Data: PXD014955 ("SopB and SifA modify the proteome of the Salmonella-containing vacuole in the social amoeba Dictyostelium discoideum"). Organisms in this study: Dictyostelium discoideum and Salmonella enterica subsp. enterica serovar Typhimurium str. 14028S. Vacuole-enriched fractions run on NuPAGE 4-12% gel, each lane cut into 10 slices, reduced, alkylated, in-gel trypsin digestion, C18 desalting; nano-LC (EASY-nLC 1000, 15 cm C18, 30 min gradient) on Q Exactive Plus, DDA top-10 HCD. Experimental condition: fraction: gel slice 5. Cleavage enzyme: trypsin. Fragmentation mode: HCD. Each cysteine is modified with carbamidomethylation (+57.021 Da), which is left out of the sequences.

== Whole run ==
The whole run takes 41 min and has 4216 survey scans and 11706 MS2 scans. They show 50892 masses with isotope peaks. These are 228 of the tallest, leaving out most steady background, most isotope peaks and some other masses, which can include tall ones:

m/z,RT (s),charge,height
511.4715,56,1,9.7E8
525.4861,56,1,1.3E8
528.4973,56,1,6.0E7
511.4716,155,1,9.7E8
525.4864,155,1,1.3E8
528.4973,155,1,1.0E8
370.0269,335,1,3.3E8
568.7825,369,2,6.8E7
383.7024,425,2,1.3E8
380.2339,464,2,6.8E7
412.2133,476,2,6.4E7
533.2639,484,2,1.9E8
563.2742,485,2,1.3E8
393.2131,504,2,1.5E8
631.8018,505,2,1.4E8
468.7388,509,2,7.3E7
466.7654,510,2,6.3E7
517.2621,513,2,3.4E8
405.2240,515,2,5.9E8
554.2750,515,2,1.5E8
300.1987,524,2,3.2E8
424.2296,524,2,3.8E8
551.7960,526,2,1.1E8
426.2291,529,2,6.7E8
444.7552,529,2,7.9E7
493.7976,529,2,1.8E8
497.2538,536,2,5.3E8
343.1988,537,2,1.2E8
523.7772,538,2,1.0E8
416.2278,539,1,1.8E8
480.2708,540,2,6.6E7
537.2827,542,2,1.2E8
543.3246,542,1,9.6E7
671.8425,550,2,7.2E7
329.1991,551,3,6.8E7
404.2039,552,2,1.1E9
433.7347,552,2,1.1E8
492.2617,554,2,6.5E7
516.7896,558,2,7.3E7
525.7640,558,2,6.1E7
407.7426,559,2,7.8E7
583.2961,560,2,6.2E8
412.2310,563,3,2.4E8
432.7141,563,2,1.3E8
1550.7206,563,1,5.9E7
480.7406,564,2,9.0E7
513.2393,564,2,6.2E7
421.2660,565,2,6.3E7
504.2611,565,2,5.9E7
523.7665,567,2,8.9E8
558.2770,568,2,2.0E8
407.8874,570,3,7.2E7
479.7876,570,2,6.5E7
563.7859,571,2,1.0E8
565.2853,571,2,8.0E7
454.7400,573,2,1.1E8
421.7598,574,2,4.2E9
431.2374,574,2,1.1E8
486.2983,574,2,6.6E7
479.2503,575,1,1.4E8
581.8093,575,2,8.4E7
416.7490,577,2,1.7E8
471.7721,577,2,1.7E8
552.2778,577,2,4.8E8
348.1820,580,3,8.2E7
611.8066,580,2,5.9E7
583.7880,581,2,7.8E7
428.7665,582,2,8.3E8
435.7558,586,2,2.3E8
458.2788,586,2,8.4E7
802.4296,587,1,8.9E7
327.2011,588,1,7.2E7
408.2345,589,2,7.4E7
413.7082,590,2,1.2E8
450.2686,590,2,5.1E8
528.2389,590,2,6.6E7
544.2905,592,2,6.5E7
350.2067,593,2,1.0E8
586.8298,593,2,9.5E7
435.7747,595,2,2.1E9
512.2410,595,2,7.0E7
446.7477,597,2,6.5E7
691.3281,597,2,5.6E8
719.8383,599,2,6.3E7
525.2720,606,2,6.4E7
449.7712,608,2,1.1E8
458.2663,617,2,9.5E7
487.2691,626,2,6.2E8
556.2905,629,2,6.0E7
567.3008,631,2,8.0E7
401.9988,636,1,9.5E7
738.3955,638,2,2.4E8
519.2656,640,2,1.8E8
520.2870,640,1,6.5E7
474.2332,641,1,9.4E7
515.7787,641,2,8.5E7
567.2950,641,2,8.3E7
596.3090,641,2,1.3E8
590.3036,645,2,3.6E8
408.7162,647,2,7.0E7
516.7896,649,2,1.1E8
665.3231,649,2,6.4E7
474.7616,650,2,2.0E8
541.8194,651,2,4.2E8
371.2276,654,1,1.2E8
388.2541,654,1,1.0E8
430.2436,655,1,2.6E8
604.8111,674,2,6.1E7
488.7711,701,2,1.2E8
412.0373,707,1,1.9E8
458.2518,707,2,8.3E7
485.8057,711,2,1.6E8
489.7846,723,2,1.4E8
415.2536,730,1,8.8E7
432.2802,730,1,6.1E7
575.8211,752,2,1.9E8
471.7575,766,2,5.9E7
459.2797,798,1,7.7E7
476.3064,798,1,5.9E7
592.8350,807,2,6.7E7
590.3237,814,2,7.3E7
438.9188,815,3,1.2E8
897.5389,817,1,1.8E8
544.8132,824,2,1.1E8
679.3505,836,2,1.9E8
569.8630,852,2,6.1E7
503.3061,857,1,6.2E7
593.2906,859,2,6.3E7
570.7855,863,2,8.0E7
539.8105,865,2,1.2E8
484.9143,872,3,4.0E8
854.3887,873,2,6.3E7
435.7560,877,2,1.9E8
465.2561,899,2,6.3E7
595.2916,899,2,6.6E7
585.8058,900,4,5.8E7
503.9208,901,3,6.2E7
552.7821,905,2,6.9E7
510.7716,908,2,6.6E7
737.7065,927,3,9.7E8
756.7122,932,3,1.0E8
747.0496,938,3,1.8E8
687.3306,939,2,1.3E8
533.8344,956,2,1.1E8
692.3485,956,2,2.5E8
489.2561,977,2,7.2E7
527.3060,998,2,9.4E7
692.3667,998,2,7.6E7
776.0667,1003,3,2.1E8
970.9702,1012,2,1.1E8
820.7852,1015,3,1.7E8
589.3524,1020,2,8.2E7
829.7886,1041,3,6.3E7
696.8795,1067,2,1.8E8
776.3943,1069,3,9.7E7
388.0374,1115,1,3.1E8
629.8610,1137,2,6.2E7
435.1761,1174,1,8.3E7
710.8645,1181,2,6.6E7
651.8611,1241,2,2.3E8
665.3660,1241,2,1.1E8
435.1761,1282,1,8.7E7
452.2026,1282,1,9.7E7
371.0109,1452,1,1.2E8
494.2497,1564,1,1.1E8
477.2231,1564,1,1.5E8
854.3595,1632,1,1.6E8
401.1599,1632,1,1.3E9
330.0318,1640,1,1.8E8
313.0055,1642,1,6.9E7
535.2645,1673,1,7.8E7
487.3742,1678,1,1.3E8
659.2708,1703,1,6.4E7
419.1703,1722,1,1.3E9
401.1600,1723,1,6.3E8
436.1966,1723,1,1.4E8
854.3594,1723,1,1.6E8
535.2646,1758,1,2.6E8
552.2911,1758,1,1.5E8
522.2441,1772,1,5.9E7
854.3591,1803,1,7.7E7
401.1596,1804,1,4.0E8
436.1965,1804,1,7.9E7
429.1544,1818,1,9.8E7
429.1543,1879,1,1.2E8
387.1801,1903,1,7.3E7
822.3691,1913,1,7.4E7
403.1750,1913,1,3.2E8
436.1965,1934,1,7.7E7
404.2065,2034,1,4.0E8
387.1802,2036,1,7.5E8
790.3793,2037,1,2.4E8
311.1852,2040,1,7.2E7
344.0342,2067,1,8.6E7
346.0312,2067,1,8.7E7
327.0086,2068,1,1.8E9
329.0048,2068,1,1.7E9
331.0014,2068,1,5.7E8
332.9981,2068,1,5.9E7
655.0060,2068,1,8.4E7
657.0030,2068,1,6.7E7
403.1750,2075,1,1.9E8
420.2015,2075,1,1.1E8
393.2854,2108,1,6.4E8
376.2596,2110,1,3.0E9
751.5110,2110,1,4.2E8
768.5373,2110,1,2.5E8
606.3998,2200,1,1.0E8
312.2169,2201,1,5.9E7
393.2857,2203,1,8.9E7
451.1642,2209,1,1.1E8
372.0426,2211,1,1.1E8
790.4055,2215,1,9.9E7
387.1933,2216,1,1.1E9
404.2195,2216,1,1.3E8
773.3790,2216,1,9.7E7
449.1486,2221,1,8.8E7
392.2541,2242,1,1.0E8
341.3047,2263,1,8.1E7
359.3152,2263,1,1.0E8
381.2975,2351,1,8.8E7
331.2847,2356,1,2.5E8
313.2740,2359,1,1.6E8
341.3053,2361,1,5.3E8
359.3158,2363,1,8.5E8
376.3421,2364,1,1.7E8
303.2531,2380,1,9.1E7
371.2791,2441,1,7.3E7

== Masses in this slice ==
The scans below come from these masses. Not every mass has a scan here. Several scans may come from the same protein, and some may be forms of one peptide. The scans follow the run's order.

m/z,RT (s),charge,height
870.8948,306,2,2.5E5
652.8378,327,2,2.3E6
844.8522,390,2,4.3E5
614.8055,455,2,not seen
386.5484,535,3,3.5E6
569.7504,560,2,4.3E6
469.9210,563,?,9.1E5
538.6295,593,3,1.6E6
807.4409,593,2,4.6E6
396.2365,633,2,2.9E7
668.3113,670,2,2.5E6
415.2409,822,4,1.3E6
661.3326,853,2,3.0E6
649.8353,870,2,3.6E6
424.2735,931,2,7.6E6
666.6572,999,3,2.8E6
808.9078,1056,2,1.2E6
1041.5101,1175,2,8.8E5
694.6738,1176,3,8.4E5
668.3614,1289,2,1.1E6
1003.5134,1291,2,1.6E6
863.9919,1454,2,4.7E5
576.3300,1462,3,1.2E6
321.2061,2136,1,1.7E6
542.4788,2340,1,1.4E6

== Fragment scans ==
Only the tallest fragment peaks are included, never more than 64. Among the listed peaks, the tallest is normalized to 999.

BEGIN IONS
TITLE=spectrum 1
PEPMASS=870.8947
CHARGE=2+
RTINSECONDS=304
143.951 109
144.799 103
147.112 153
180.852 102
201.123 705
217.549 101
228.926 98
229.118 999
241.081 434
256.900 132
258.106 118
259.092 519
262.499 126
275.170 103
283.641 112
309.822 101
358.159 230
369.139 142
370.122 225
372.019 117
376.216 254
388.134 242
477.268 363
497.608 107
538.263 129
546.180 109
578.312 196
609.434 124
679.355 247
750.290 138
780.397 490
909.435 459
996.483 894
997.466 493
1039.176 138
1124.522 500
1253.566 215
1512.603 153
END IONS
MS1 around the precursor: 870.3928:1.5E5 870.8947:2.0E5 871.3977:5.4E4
What each peak is: y1 at 147.112; a2 at 201.123; b2 at 229.118; int. EE-18 at 241.081; int. EQ at 258.106; int. EE at 259.092; y2 at 275.170; b3 at 358.159; int. EEE-18 at 370.122; y3 at 376.216; int. EEE at 388.134; y4 at 477.268; y5 at 578.312; y6 at 679.355; y7 at 780.397; y8 at 909.435; y9 at 996.483; y10 at 1124.522; y11 at 1253.566
Rank 1: VEEEEQSETTTTTQK isolated at M+1 - 99%

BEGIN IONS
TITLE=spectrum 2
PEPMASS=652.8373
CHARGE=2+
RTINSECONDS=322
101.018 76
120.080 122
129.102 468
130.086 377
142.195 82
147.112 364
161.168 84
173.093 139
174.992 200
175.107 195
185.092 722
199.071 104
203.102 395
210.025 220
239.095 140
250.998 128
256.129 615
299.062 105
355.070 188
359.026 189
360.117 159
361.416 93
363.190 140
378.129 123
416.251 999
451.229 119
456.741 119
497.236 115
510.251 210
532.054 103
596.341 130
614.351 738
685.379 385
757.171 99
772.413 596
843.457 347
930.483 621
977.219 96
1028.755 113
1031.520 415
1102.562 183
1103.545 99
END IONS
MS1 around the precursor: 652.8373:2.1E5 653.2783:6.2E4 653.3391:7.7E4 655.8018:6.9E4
What each peak is: y1-18 at 129.102; y1-17 at 130.086; y1 at 147.112; int. TA at 173.093; a2 at 175.107; b2-18 at 185.092; b2 at 203.102; b3-18 at 256.129; y4 at 416.251; y10-18^2 at 456.741; y6-18 at 596.341; y6 at 614.351; y7 at 685.379; y8 at 772.413; y9 at 843.457; y10 at 930.483; y11 at 1031.520; y12 at 1102.562
Rank 1: TTATSASAPTPATK - 99%

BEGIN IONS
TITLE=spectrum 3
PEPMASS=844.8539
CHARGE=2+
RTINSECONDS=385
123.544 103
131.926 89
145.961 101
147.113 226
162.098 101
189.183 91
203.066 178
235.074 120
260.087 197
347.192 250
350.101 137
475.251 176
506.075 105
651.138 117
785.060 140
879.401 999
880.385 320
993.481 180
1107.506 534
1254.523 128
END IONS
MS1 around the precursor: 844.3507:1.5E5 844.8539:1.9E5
What each peak is: y1 at 147.113; b2 at 203.066; int. SM[Oxidation] at 235.074; b3 at 260.087; y3 at 347.192; int. SM[Oxidation]D at 350.101; y4 at 475.251; y8 at 879.401; y10 at 1107.506
Rank 1: SDGSSM[Oxidation]DIDSTTQAEK isolated at M+1 - 90%

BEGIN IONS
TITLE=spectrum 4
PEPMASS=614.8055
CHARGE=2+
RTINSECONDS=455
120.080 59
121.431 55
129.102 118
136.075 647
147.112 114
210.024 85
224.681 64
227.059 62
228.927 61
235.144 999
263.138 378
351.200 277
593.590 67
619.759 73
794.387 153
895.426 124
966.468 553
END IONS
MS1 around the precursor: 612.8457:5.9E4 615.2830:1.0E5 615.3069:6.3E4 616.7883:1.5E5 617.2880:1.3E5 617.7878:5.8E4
What each peak is: y1-18 at 129.102; immonium Y at 136.075; y1 at 147.112; a2 at 235.144; b2 at 263.138; y8 at 794.387; y9 at 895.426; y10 at 966.468
Rank 1: YVATGSSDTSIK - 90%

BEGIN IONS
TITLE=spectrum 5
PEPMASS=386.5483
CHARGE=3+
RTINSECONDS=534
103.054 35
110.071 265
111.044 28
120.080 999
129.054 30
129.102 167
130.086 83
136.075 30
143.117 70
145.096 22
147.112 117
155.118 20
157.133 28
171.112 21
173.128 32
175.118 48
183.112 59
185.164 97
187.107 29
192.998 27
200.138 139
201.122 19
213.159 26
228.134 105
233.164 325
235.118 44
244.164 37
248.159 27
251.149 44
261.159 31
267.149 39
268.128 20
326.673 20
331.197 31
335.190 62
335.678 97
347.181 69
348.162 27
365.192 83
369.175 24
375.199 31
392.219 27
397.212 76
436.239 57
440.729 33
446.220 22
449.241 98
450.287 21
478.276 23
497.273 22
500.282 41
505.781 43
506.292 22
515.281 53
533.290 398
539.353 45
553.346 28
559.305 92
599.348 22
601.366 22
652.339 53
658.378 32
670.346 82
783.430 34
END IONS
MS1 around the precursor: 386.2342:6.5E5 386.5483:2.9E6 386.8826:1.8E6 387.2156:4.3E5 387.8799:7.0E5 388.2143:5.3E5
What each peak is: immonium H at 110.071; immonium F at 120.080; y1-18 at 129.102; y1-17 at 130.086; y1 at 147.112; int. IN-28 at 200.138; int. IN at 228.134; a2 at 233.164; int. HP at 235.118; y2 at 248.159; int. LH at 251.149; b2 at 261.159; y5^2 at 267.149; y6-18^2 at 326.673; y3 at 335.190; y6^2 at 335.678; int. NLH at 365.192; b3 at 375.199; y7^2 at 392.219; y4 at 436.239; y8-17^2 at 440.729; y8^2 at 449.241; int. INLH at 478.276; y9-17^2 at 497.273; y9^2 at 505.781; y5-18 at 515.281; y5 at 533.290; y6-18 at 652.339; y6 at 670.346; y7 at 783.430
Rank 1: FINLHPTSTK - 99%

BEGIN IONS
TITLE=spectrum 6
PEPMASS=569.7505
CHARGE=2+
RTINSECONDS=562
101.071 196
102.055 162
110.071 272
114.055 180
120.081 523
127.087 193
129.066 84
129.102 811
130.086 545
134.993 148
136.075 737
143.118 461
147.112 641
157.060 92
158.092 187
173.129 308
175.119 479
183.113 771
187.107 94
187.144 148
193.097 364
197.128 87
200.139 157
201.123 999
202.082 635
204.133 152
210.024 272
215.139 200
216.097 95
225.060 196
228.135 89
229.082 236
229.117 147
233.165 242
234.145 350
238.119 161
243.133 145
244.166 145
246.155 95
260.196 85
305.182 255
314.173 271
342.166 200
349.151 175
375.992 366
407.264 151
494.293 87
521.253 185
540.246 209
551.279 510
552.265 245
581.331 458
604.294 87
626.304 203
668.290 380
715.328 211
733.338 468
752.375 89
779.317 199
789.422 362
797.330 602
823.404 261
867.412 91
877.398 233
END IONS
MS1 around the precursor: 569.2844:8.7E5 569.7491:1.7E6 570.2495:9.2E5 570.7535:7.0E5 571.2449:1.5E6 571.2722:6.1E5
What each peak is: immonium E at 102.055; b1 at 114.055; y1-18 at 129.102; y1-17 at 130.086; y1 at 147.112; b2 at 229.082; y2 at 234.145; y3 at 305.182; a3 at 314.173; b3 at 342.166; y5 at 521.253; y6-64 at 604.294; y6 at 668.290; y7-64 at 733.338; y7-18 at 779.317; y7 at 797.330
Rank 1: [Acetyl]-ADIEM[Oxidation]SEASK - 99%

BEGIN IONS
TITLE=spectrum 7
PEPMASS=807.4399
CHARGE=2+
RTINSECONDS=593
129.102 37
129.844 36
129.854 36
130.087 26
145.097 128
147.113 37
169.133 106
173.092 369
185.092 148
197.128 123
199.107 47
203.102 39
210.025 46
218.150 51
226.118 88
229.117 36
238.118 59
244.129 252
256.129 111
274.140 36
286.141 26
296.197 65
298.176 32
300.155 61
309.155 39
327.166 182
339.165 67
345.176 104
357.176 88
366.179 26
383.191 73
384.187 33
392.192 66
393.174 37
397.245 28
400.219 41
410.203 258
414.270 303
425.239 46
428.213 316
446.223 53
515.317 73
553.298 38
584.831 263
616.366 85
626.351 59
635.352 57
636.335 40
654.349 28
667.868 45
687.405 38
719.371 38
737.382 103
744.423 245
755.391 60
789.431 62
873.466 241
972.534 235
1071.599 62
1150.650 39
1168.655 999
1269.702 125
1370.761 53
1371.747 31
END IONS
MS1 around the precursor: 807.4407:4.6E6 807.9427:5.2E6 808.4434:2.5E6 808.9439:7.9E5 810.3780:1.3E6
What each peak is: y1-18 at 129.102; y1-17 at 130.087; a2 at 145.097; y1 at 147.113; int. PV-28 at 169.133; b2 at 173.092; int. TT-18 at 185.092; int. PV at 197.128; int. TP at 199.107; int. TT at 203.102; y2 at 218.150; b3-18 at 226.118; int. VE at 229.117; b3 at 244.129; int. ATT-18 at 256.129; int. ATT at 274.140; int. VEG at 286.141; int. PVV at 296.197; int. TPV at 298.176; int. TTP at 300.155; b4-18 at 327.166; b4 at 345.176; int. VEGA at 357.176; y4-17 at 397.245; y4 at 414.270; int. PVVE at 425.239; b5-18 at 428.213; b5 at 446.223; y5 at 515.317; int. PVVEGA at 553.298; y12^2 at 584.831; y6 at 616.366; y13-18^2 at 626.351; y13^2 at 635.352; y7 at 687.405; y8 at 744.423; y9 at 873.466; y10 at 972.534; y11 at 1071.599; y12-18 at 1150.650; y12 at 1168.655; y13 at 1269.702; y14 at 1370.761
Rank 1: TAATTPVVEGATTPVAK - 99%

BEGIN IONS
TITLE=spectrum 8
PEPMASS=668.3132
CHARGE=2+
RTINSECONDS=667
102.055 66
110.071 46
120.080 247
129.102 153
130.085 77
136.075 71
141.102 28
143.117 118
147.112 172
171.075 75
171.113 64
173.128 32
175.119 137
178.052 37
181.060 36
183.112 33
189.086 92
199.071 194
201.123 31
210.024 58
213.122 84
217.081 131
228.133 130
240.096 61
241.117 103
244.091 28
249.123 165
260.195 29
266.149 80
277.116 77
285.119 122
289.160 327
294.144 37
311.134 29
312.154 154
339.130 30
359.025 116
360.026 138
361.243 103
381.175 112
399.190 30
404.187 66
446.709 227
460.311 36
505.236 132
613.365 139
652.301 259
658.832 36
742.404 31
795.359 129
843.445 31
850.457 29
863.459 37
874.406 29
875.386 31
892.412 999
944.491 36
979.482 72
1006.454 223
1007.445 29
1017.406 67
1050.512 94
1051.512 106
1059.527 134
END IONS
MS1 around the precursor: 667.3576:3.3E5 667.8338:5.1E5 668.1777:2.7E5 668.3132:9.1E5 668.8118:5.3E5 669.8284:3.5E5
What each peak is: no ion series assigned
Rank 1: no reliable match

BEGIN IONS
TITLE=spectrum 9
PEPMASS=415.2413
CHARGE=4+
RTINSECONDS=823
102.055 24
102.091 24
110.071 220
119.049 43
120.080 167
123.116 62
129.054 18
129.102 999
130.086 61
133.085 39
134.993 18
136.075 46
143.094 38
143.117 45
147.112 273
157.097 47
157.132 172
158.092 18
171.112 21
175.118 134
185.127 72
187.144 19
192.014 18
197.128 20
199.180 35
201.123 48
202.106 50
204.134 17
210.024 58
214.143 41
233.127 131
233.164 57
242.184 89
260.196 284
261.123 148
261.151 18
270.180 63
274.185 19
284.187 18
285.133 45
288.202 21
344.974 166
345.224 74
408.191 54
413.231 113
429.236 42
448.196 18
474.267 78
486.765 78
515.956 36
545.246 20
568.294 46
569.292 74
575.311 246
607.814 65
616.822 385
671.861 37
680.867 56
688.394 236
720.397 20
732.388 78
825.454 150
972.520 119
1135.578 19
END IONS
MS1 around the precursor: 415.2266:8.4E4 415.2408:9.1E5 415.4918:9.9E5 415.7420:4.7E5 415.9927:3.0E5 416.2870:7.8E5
What each peak is: immonium E at 102.055; immonium H at 110.071; immonium F at 120.080; immonium Y at 136.075; int. AV-28 at 143.117; a2 at 157.132; y1-17 at 158.092; int. AV at 171.112; y1 at 175.118; b2 at 185.127; int. PY-28 at 233.127; int. LK at 242.184; int. PY at 261.123; y2 at 274.185; int. FH at 285.133; y3 at 345.224; int. PYF at 408.191; y7^2 at 413.231; int. YFH at 448.196; y4 at 474.267; y8^2 at 486.765; int. PYFH at 545.246; y9^2 at 568.294; y5 at 575.311; y10-18^2 at 607.814; y10^2 at 616.822; y11-18^2 at 671.861; y11^2 at 680.867; y6 at 688.394; y7 at 825.454; y8 at 972.520; y9 at 1135.578
Rank 1: IALKPYFHLTEAVR - 99%

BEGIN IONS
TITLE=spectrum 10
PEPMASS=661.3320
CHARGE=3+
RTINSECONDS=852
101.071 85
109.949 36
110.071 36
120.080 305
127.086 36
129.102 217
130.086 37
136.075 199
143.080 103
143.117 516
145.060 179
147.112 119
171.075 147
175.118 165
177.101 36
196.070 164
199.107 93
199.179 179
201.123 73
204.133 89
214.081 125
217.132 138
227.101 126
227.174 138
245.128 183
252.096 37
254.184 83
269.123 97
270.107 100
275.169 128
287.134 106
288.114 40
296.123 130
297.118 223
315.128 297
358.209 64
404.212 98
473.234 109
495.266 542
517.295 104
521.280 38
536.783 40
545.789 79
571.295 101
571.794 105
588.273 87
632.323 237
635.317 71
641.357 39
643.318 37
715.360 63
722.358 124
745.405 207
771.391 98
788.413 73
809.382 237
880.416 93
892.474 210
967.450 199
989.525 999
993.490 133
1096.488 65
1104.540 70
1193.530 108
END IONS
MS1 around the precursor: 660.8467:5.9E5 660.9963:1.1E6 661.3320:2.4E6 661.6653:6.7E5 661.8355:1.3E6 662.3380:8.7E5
What each peak is: immonium Q at 101.071; immonium F at 120.080; y1 at 175.118; a2 at 199.179; b2 at 227.174; y4 at 521.280; y11-18^2 at 588.273; y5 at 635.317; b6 at 641.357; y6 at 722.358; b7-17 at 771.391; b7 at 788.413; y7 at 809.382; y8 at 880.416; y9 at 967.450; y10 at 1096.488; y11 at 1193.530
Rank 1: LLANTQFPESASSNQFAR isolated at M+1 - 99%

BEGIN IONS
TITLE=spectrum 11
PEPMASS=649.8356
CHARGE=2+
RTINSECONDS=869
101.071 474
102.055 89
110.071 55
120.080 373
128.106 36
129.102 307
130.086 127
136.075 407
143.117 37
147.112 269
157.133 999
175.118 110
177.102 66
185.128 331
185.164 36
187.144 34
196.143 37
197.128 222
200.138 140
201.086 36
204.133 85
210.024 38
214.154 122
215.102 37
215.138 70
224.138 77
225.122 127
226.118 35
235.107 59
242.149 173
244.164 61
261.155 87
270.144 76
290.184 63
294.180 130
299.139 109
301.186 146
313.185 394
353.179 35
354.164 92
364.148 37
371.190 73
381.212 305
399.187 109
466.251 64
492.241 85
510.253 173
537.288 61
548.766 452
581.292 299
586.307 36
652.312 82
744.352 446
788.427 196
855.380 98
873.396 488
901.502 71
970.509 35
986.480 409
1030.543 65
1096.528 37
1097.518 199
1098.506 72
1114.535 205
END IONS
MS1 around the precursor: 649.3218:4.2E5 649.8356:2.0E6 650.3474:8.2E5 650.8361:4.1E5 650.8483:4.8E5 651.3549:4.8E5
What each peak is: immonium Q at 101.071; immonium E at 102.055; immonium F at 120.080; y1-18 at 129.102; y1-17 at 130.086; immonium Y at 136.075; y1 at 147.112; a2 at 157.133; b2 at 185.128; int. AE at 201.086; int. IQ-28 at 214.154; int. YA at 235.107; int. IQ at 242.149; y2 at 294.180; b3 at 313.185; int. QLE-18 at 353.179; int. EYA at 364.148; int. QLE at 371.190; y3 at 381.212; y4-18 at 492.241; y4 at 510.253; y9-18^2 at 548.766; y5 at 581.292; y6 at 744.352; y7-18 at 855.380; y7 at 873.396; y8 at 986.480; y9-18 at 1096.528; y9-17 at 1097.518; y9 at 1114.535
Rank 1: AIQLEYAESFK - 99%

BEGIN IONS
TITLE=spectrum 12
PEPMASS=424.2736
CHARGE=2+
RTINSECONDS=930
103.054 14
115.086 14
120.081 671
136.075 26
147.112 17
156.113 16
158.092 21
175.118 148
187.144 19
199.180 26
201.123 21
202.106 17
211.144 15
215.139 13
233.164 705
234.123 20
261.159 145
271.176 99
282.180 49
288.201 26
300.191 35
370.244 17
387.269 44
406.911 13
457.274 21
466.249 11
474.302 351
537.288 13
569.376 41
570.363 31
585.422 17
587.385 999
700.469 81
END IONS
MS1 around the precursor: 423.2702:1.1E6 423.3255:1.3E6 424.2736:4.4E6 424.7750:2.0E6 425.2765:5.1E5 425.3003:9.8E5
What each peak is: immonium F at 120.081; y1-17 at 158.092; y1 at 175.118; int. IS at 201.123; a2 at 233.164; b2 at 261.159; y2-17 at 271.176; int. ISV-18 at 282.180; y2 at 288.201; int. ISV at 300.191; y3-17 at 370.244; y3 at 387.269; y4-17 at 457.274; y4 at 474.302; y5-18 at 569.376; y5-17 at 570.363; y5 at 587.385; y6 at 700.469
Rank 1: FIISVLR - 99%

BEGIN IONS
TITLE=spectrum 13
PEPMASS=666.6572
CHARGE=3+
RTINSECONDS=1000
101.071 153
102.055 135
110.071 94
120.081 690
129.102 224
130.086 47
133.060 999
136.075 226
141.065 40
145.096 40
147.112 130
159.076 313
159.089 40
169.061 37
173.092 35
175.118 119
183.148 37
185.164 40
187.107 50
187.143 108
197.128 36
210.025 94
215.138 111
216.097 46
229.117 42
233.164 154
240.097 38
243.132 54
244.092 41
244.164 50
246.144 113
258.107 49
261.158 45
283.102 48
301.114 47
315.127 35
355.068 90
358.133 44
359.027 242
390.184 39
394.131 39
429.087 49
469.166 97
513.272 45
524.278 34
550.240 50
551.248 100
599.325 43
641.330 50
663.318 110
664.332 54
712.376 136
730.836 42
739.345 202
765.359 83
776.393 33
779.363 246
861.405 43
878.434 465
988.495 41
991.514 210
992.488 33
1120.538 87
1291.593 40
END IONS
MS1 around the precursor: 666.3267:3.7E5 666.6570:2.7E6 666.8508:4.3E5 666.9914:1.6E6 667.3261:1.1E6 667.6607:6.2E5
What each peak is: no ion series assigned
Rank 1: unassigned

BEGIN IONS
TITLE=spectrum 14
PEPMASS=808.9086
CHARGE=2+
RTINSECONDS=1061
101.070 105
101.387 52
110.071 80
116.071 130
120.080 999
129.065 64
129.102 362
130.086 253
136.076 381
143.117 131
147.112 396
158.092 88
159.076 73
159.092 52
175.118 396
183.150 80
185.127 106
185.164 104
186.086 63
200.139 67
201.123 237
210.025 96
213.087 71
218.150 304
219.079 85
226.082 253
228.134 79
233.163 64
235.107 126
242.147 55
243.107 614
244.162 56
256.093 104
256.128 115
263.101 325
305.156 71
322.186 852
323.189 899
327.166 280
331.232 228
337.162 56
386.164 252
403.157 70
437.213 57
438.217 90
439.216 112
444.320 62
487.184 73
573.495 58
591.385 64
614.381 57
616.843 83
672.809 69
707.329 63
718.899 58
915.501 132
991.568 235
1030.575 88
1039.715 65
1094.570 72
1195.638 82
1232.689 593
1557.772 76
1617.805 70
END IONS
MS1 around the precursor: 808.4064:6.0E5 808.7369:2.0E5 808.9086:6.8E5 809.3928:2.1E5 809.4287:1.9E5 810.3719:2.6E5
What each peak is: immonium Q at 101.070; immonium F at 120.080; y1-18 at 129.102; y1-17 at 130.086; y1 at 147.112; y2-18 at 200.139; y2-17 at 201.123; y2 at 218.150; a2 at 235.107; b2 at 263.101; y3 at 331.232; b4-18 at 403.157; y4 at 444.320; y5 at 591.385; y10 at 1195.638; y11-64 at 1232.689
Rank 1: FDGTTQDIM[Oxidation]FIIAK isolated at M+1 - 99%

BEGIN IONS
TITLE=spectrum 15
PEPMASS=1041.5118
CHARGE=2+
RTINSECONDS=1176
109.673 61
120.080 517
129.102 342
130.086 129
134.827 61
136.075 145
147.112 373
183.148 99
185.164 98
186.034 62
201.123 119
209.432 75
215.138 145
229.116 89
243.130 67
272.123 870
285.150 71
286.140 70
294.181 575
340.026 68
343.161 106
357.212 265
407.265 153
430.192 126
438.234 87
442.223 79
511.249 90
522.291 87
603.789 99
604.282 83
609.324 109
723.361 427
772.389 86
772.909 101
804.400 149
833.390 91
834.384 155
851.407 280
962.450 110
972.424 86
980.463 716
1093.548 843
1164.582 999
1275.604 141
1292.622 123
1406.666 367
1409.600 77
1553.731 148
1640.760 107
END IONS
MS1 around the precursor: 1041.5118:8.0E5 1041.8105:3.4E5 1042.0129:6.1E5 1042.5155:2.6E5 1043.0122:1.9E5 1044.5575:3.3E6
What each peak is: immonium F at 120.080; a2 at 129.102; y1-17 at 130.086; y1 at 147.112; int. DL-28 at 201.123; int. LE-28 at 215.138; int. DL at 229.116; int. LE at 243.130; b3 at 272.123; int. GDL at 286.140; y2 at 294.181; int. GDLG at 343.161; y3 at 407.265; int. NSDI at 430.192; b5 at 442.223; b6-18 at 511.249; y4 at 522.291; y5 at 609.324; y6 at 723.361; y7-17 at 834.384; y7 at 851.407; y8-18 at 962.450; b10-17 at 972.424; y8 at 980.463; y9 at 1093.548; y10 at 1164.582; y11-17 at 1275.604; y11 at 1292.622; y12 at 1406.666; y13 at 1553.731; y14 at 1640.760
Rank 1: VGDLGSFNQALEQNSDIFK - 99%

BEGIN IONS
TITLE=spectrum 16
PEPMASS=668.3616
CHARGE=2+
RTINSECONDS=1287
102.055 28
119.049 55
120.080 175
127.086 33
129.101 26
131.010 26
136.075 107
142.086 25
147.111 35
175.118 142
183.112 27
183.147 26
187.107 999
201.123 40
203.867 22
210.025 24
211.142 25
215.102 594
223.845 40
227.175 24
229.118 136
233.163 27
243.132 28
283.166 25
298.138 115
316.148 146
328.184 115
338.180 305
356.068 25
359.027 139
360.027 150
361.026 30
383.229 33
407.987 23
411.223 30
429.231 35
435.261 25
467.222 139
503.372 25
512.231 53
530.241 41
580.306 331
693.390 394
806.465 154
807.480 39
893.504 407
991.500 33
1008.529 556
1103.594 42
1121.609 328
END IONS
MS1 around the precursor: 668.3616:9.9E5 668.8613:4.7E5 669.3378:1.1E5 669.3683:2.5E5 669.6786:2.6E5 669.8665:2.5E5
What each peak is: immonium E at 102.055; immonium Y at 136.075; y1 at 175.118; int. SL-18 at 183.112; a2 at 187.107; int. SL at 201.123; b2 at 215.102; int. LI at 227.175; int. LD at 229.118; int. IE at 243.132; int. LDS-18 at 298.138; int. LDS at 316.148; b3 at 328.184; y2 at 338.180; int. LDSL at 429.231; y3 at 467.222; b5-18 at 512.231; b5 at 530.241; y4 at 580.306; y5 at 693.390; y6 at 806.465; y7 at 893.504; y8-17 at 991.500; y8 at 1008.529; y9-18 at 1103.594; y9 at 1121.609
Rank 1: DVLDSLIIEYR - 99%

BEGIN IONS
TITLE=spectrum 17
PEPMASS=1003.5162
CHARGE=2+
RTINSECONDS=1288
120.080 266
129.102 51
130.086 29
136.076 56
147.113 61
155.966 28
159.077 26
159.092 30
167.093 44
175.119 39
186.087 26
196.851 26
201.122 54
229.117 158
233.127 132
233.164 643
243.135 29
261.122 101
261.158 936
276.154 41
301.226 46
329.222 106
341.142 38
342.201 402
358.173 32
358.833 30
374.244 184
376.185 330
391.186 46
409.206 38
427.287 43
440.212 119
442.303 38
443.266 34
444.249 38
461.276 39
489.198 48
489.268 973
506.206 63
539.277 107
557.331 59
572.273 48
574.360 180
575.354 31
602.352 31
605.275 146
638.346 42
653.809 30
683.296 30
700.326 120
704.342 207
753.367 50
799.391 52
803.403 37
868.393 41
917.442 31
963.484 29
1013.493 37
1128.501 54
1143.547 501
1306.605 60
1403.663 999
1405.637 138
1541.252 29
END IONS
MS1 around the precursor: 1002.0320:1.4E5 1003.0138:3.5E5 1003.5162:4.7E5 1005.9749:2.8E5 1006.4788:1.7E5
What each peak is: immonium F at 120.080; y1-18 at 129.102; y1-17 at 130.086; immonium Y at 136.076; y1 at 147.113; int. LD-28 at 201.122; int. LD at 229.117; int. PY-28 at 233.127; a2 at 233.164; int. PY at 261.122; b2 at 261.158; y2 at 276.154; int. PEN at 341.142; int. LLD at 342.201; int. PYP at 358.173; b3 at 374.244; int. PENV at 440.212; a4 at 461.276; b4 at 489.268; y4 at 506.206; int. PENVV at 539.277; y10^2 at 572.273; a5 at 574.360; b5 at 602.352; y5 at 605.275; int. PENVVV at 638.346; y11^2 at 653.809; int. PYPENV at 700.326; y6 at 704.342; y7 at 803.403; y10 at 1143.547; y11 at 1306.605; y12 at 1403.663
Rank 1: FLLDIPYPENVVVDDEK isolated at M+1 - 99%

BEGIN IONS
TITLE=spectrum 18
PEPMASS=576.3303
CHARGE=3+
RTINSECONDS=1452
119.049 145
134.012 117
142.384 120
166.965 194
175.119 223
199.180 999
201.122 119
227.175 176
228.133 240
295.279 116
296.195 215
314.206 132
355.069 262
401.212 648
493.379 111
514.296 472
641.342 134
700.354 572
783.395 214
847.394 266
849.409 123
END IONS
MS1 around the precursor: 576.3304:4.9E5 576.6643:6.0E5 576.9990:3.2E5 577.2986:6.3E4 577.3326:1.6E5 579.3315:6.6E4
What each peak is: y1 at 175.119; a2 at 199.180; int. LS at 201.122; b2 at 227.175; int. VQ at 228.133; b3-18 at 296.195; b3 at 314.206; y3 at 401.212; y4 at 514.296; y6 at 700.354; y7-64 at 783.395; y7 at 847.394
Rank 1: LLSIVQLLM[Oxidation]GEIPER - 99%

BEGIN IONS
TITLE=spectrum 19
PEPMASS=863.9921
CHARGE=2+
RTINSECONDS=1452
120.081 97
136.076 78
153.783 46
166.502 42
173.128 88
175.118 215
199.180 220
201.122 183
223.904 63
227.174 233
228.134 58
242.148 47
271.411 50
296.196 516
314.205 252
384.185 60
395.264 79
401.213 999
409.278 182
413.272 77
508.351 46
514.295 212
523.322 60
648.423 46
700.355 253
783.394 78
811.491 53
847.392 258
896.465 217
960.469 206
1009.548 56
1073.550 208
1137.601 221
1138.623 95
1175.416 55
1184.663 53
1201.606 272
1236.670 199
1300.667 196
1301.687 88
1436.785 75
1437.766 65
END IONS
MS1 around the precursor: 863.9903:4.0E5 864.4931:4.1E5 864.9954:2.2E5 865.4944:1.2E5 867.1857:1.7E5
Same neutral mass as scan 18, in a different charge state and at about the same time. The peaks in common include that scan's b2, b3, y1, y3, y4, y6 and y7.
What each peak is: int. LS-28 at 173.128; y1 at 175.118; a2 at 199.180; int. LS at 201.122; b2 at 227.174; int. VQ at 228.134; int. QL at 242.148; b3-18 at 296.196; b3 at 314.205; y3-17 at 384.185; y3 at 401.213; b4-18 at 409.278; int. LSIV at 413.272; b5-18 at 508.351; y4 at 514.295; y6 at 700.355; y7-64 at 783.394; y7 at 847.392; y8 at 960.469; y9 at 1073.550; y10 at 1201.606
Rank 1: LLSIVQLLM[Oxidation]GEIPER - 99%

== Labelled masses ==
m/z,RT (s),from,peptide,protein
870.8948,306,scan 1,VEEEEQSETTTTTQK isolated at M+1,Uncharacterized protein (Q8MMQ1)
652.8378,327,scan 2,TTATSASAPTPATK,Uncharacterized protein (Q8MMQ1)
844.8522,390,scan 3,SDGSSM[Oxidation]DIDSTTQAEK isolated at M+1,psmD3
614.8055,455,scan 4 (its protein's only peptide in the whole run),YVATGSSDTSIK,cstf1 (rests on one peptide)
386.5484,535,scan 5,FINLHPTSTK,Uncharacterized protein (Q8MMQ1)
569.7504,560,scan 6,[Acetyl]-ADIEM[Oxidation]SEASK,psmD3
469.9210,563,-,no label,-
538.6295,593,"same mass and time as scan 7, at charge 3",TAATTPVVEGATTPVAK,Uncharacterized protein (Q8MMQ1)
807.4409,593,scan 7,TAATTPVVEGATTPVAK,Uncharacterized protein (Q8MMQ1)
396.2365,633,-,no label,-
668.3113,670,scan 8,no label,-
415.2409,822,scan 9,IALKPYFHLTEAVR,psmD3
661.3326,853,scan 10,LLANTQFPESASSNQFAR isolated at M+1,psmD3
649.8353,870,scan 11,AIQLEYAESFK,psmD3
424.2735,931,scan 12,FIISVLR,psmD3
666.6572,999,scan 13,no label,-
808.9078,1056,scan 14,FDGTTQDIM[Oxidation]FIIAK isolated at M+1,psmD3
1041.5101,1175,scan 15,VGDLGSFNQALEQNSDIFK,psmD3
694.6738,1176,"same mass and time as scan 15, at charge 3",VGDLGSFNQALEQNSDIFK,psmD3
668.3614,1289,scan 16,DVLDSLIIEYR,cyp518A1
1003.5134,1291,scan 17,FLLDIPYPENVVVDDEK isolated at M+1,Uncharacterized protein (Q8MMQ1)
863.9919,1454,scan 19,LLSIVQLLM[Oxidation]GEIPER,psmD3
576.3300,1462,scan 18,LLSIVQLLM[Oxidation]GEIPER,psmD3
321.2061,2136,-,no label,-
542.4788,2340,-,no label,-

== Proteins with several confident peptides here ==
- Scans 1, 2, 5, 7 and 17: 5 peptides of Uncharacterized protein (DDB_G0275541, Q8MMQ1). These scans cover residues 20-36, 42-55, 119-128, 140-156 and 243-257 of its 393 residues.
- Scans 3, 6, 9, 10, 11, 12, 14, 15, 18 and 19: 9 peptides of 26S proteasome non-ATPase regulatory subunit 3 (psmD3, Q1ZXD3). These scans cover residues 2-11, 55-61, 101-116, 238-255, 265-275, 299-313, 323-355 and 396-409 of its 504 residues.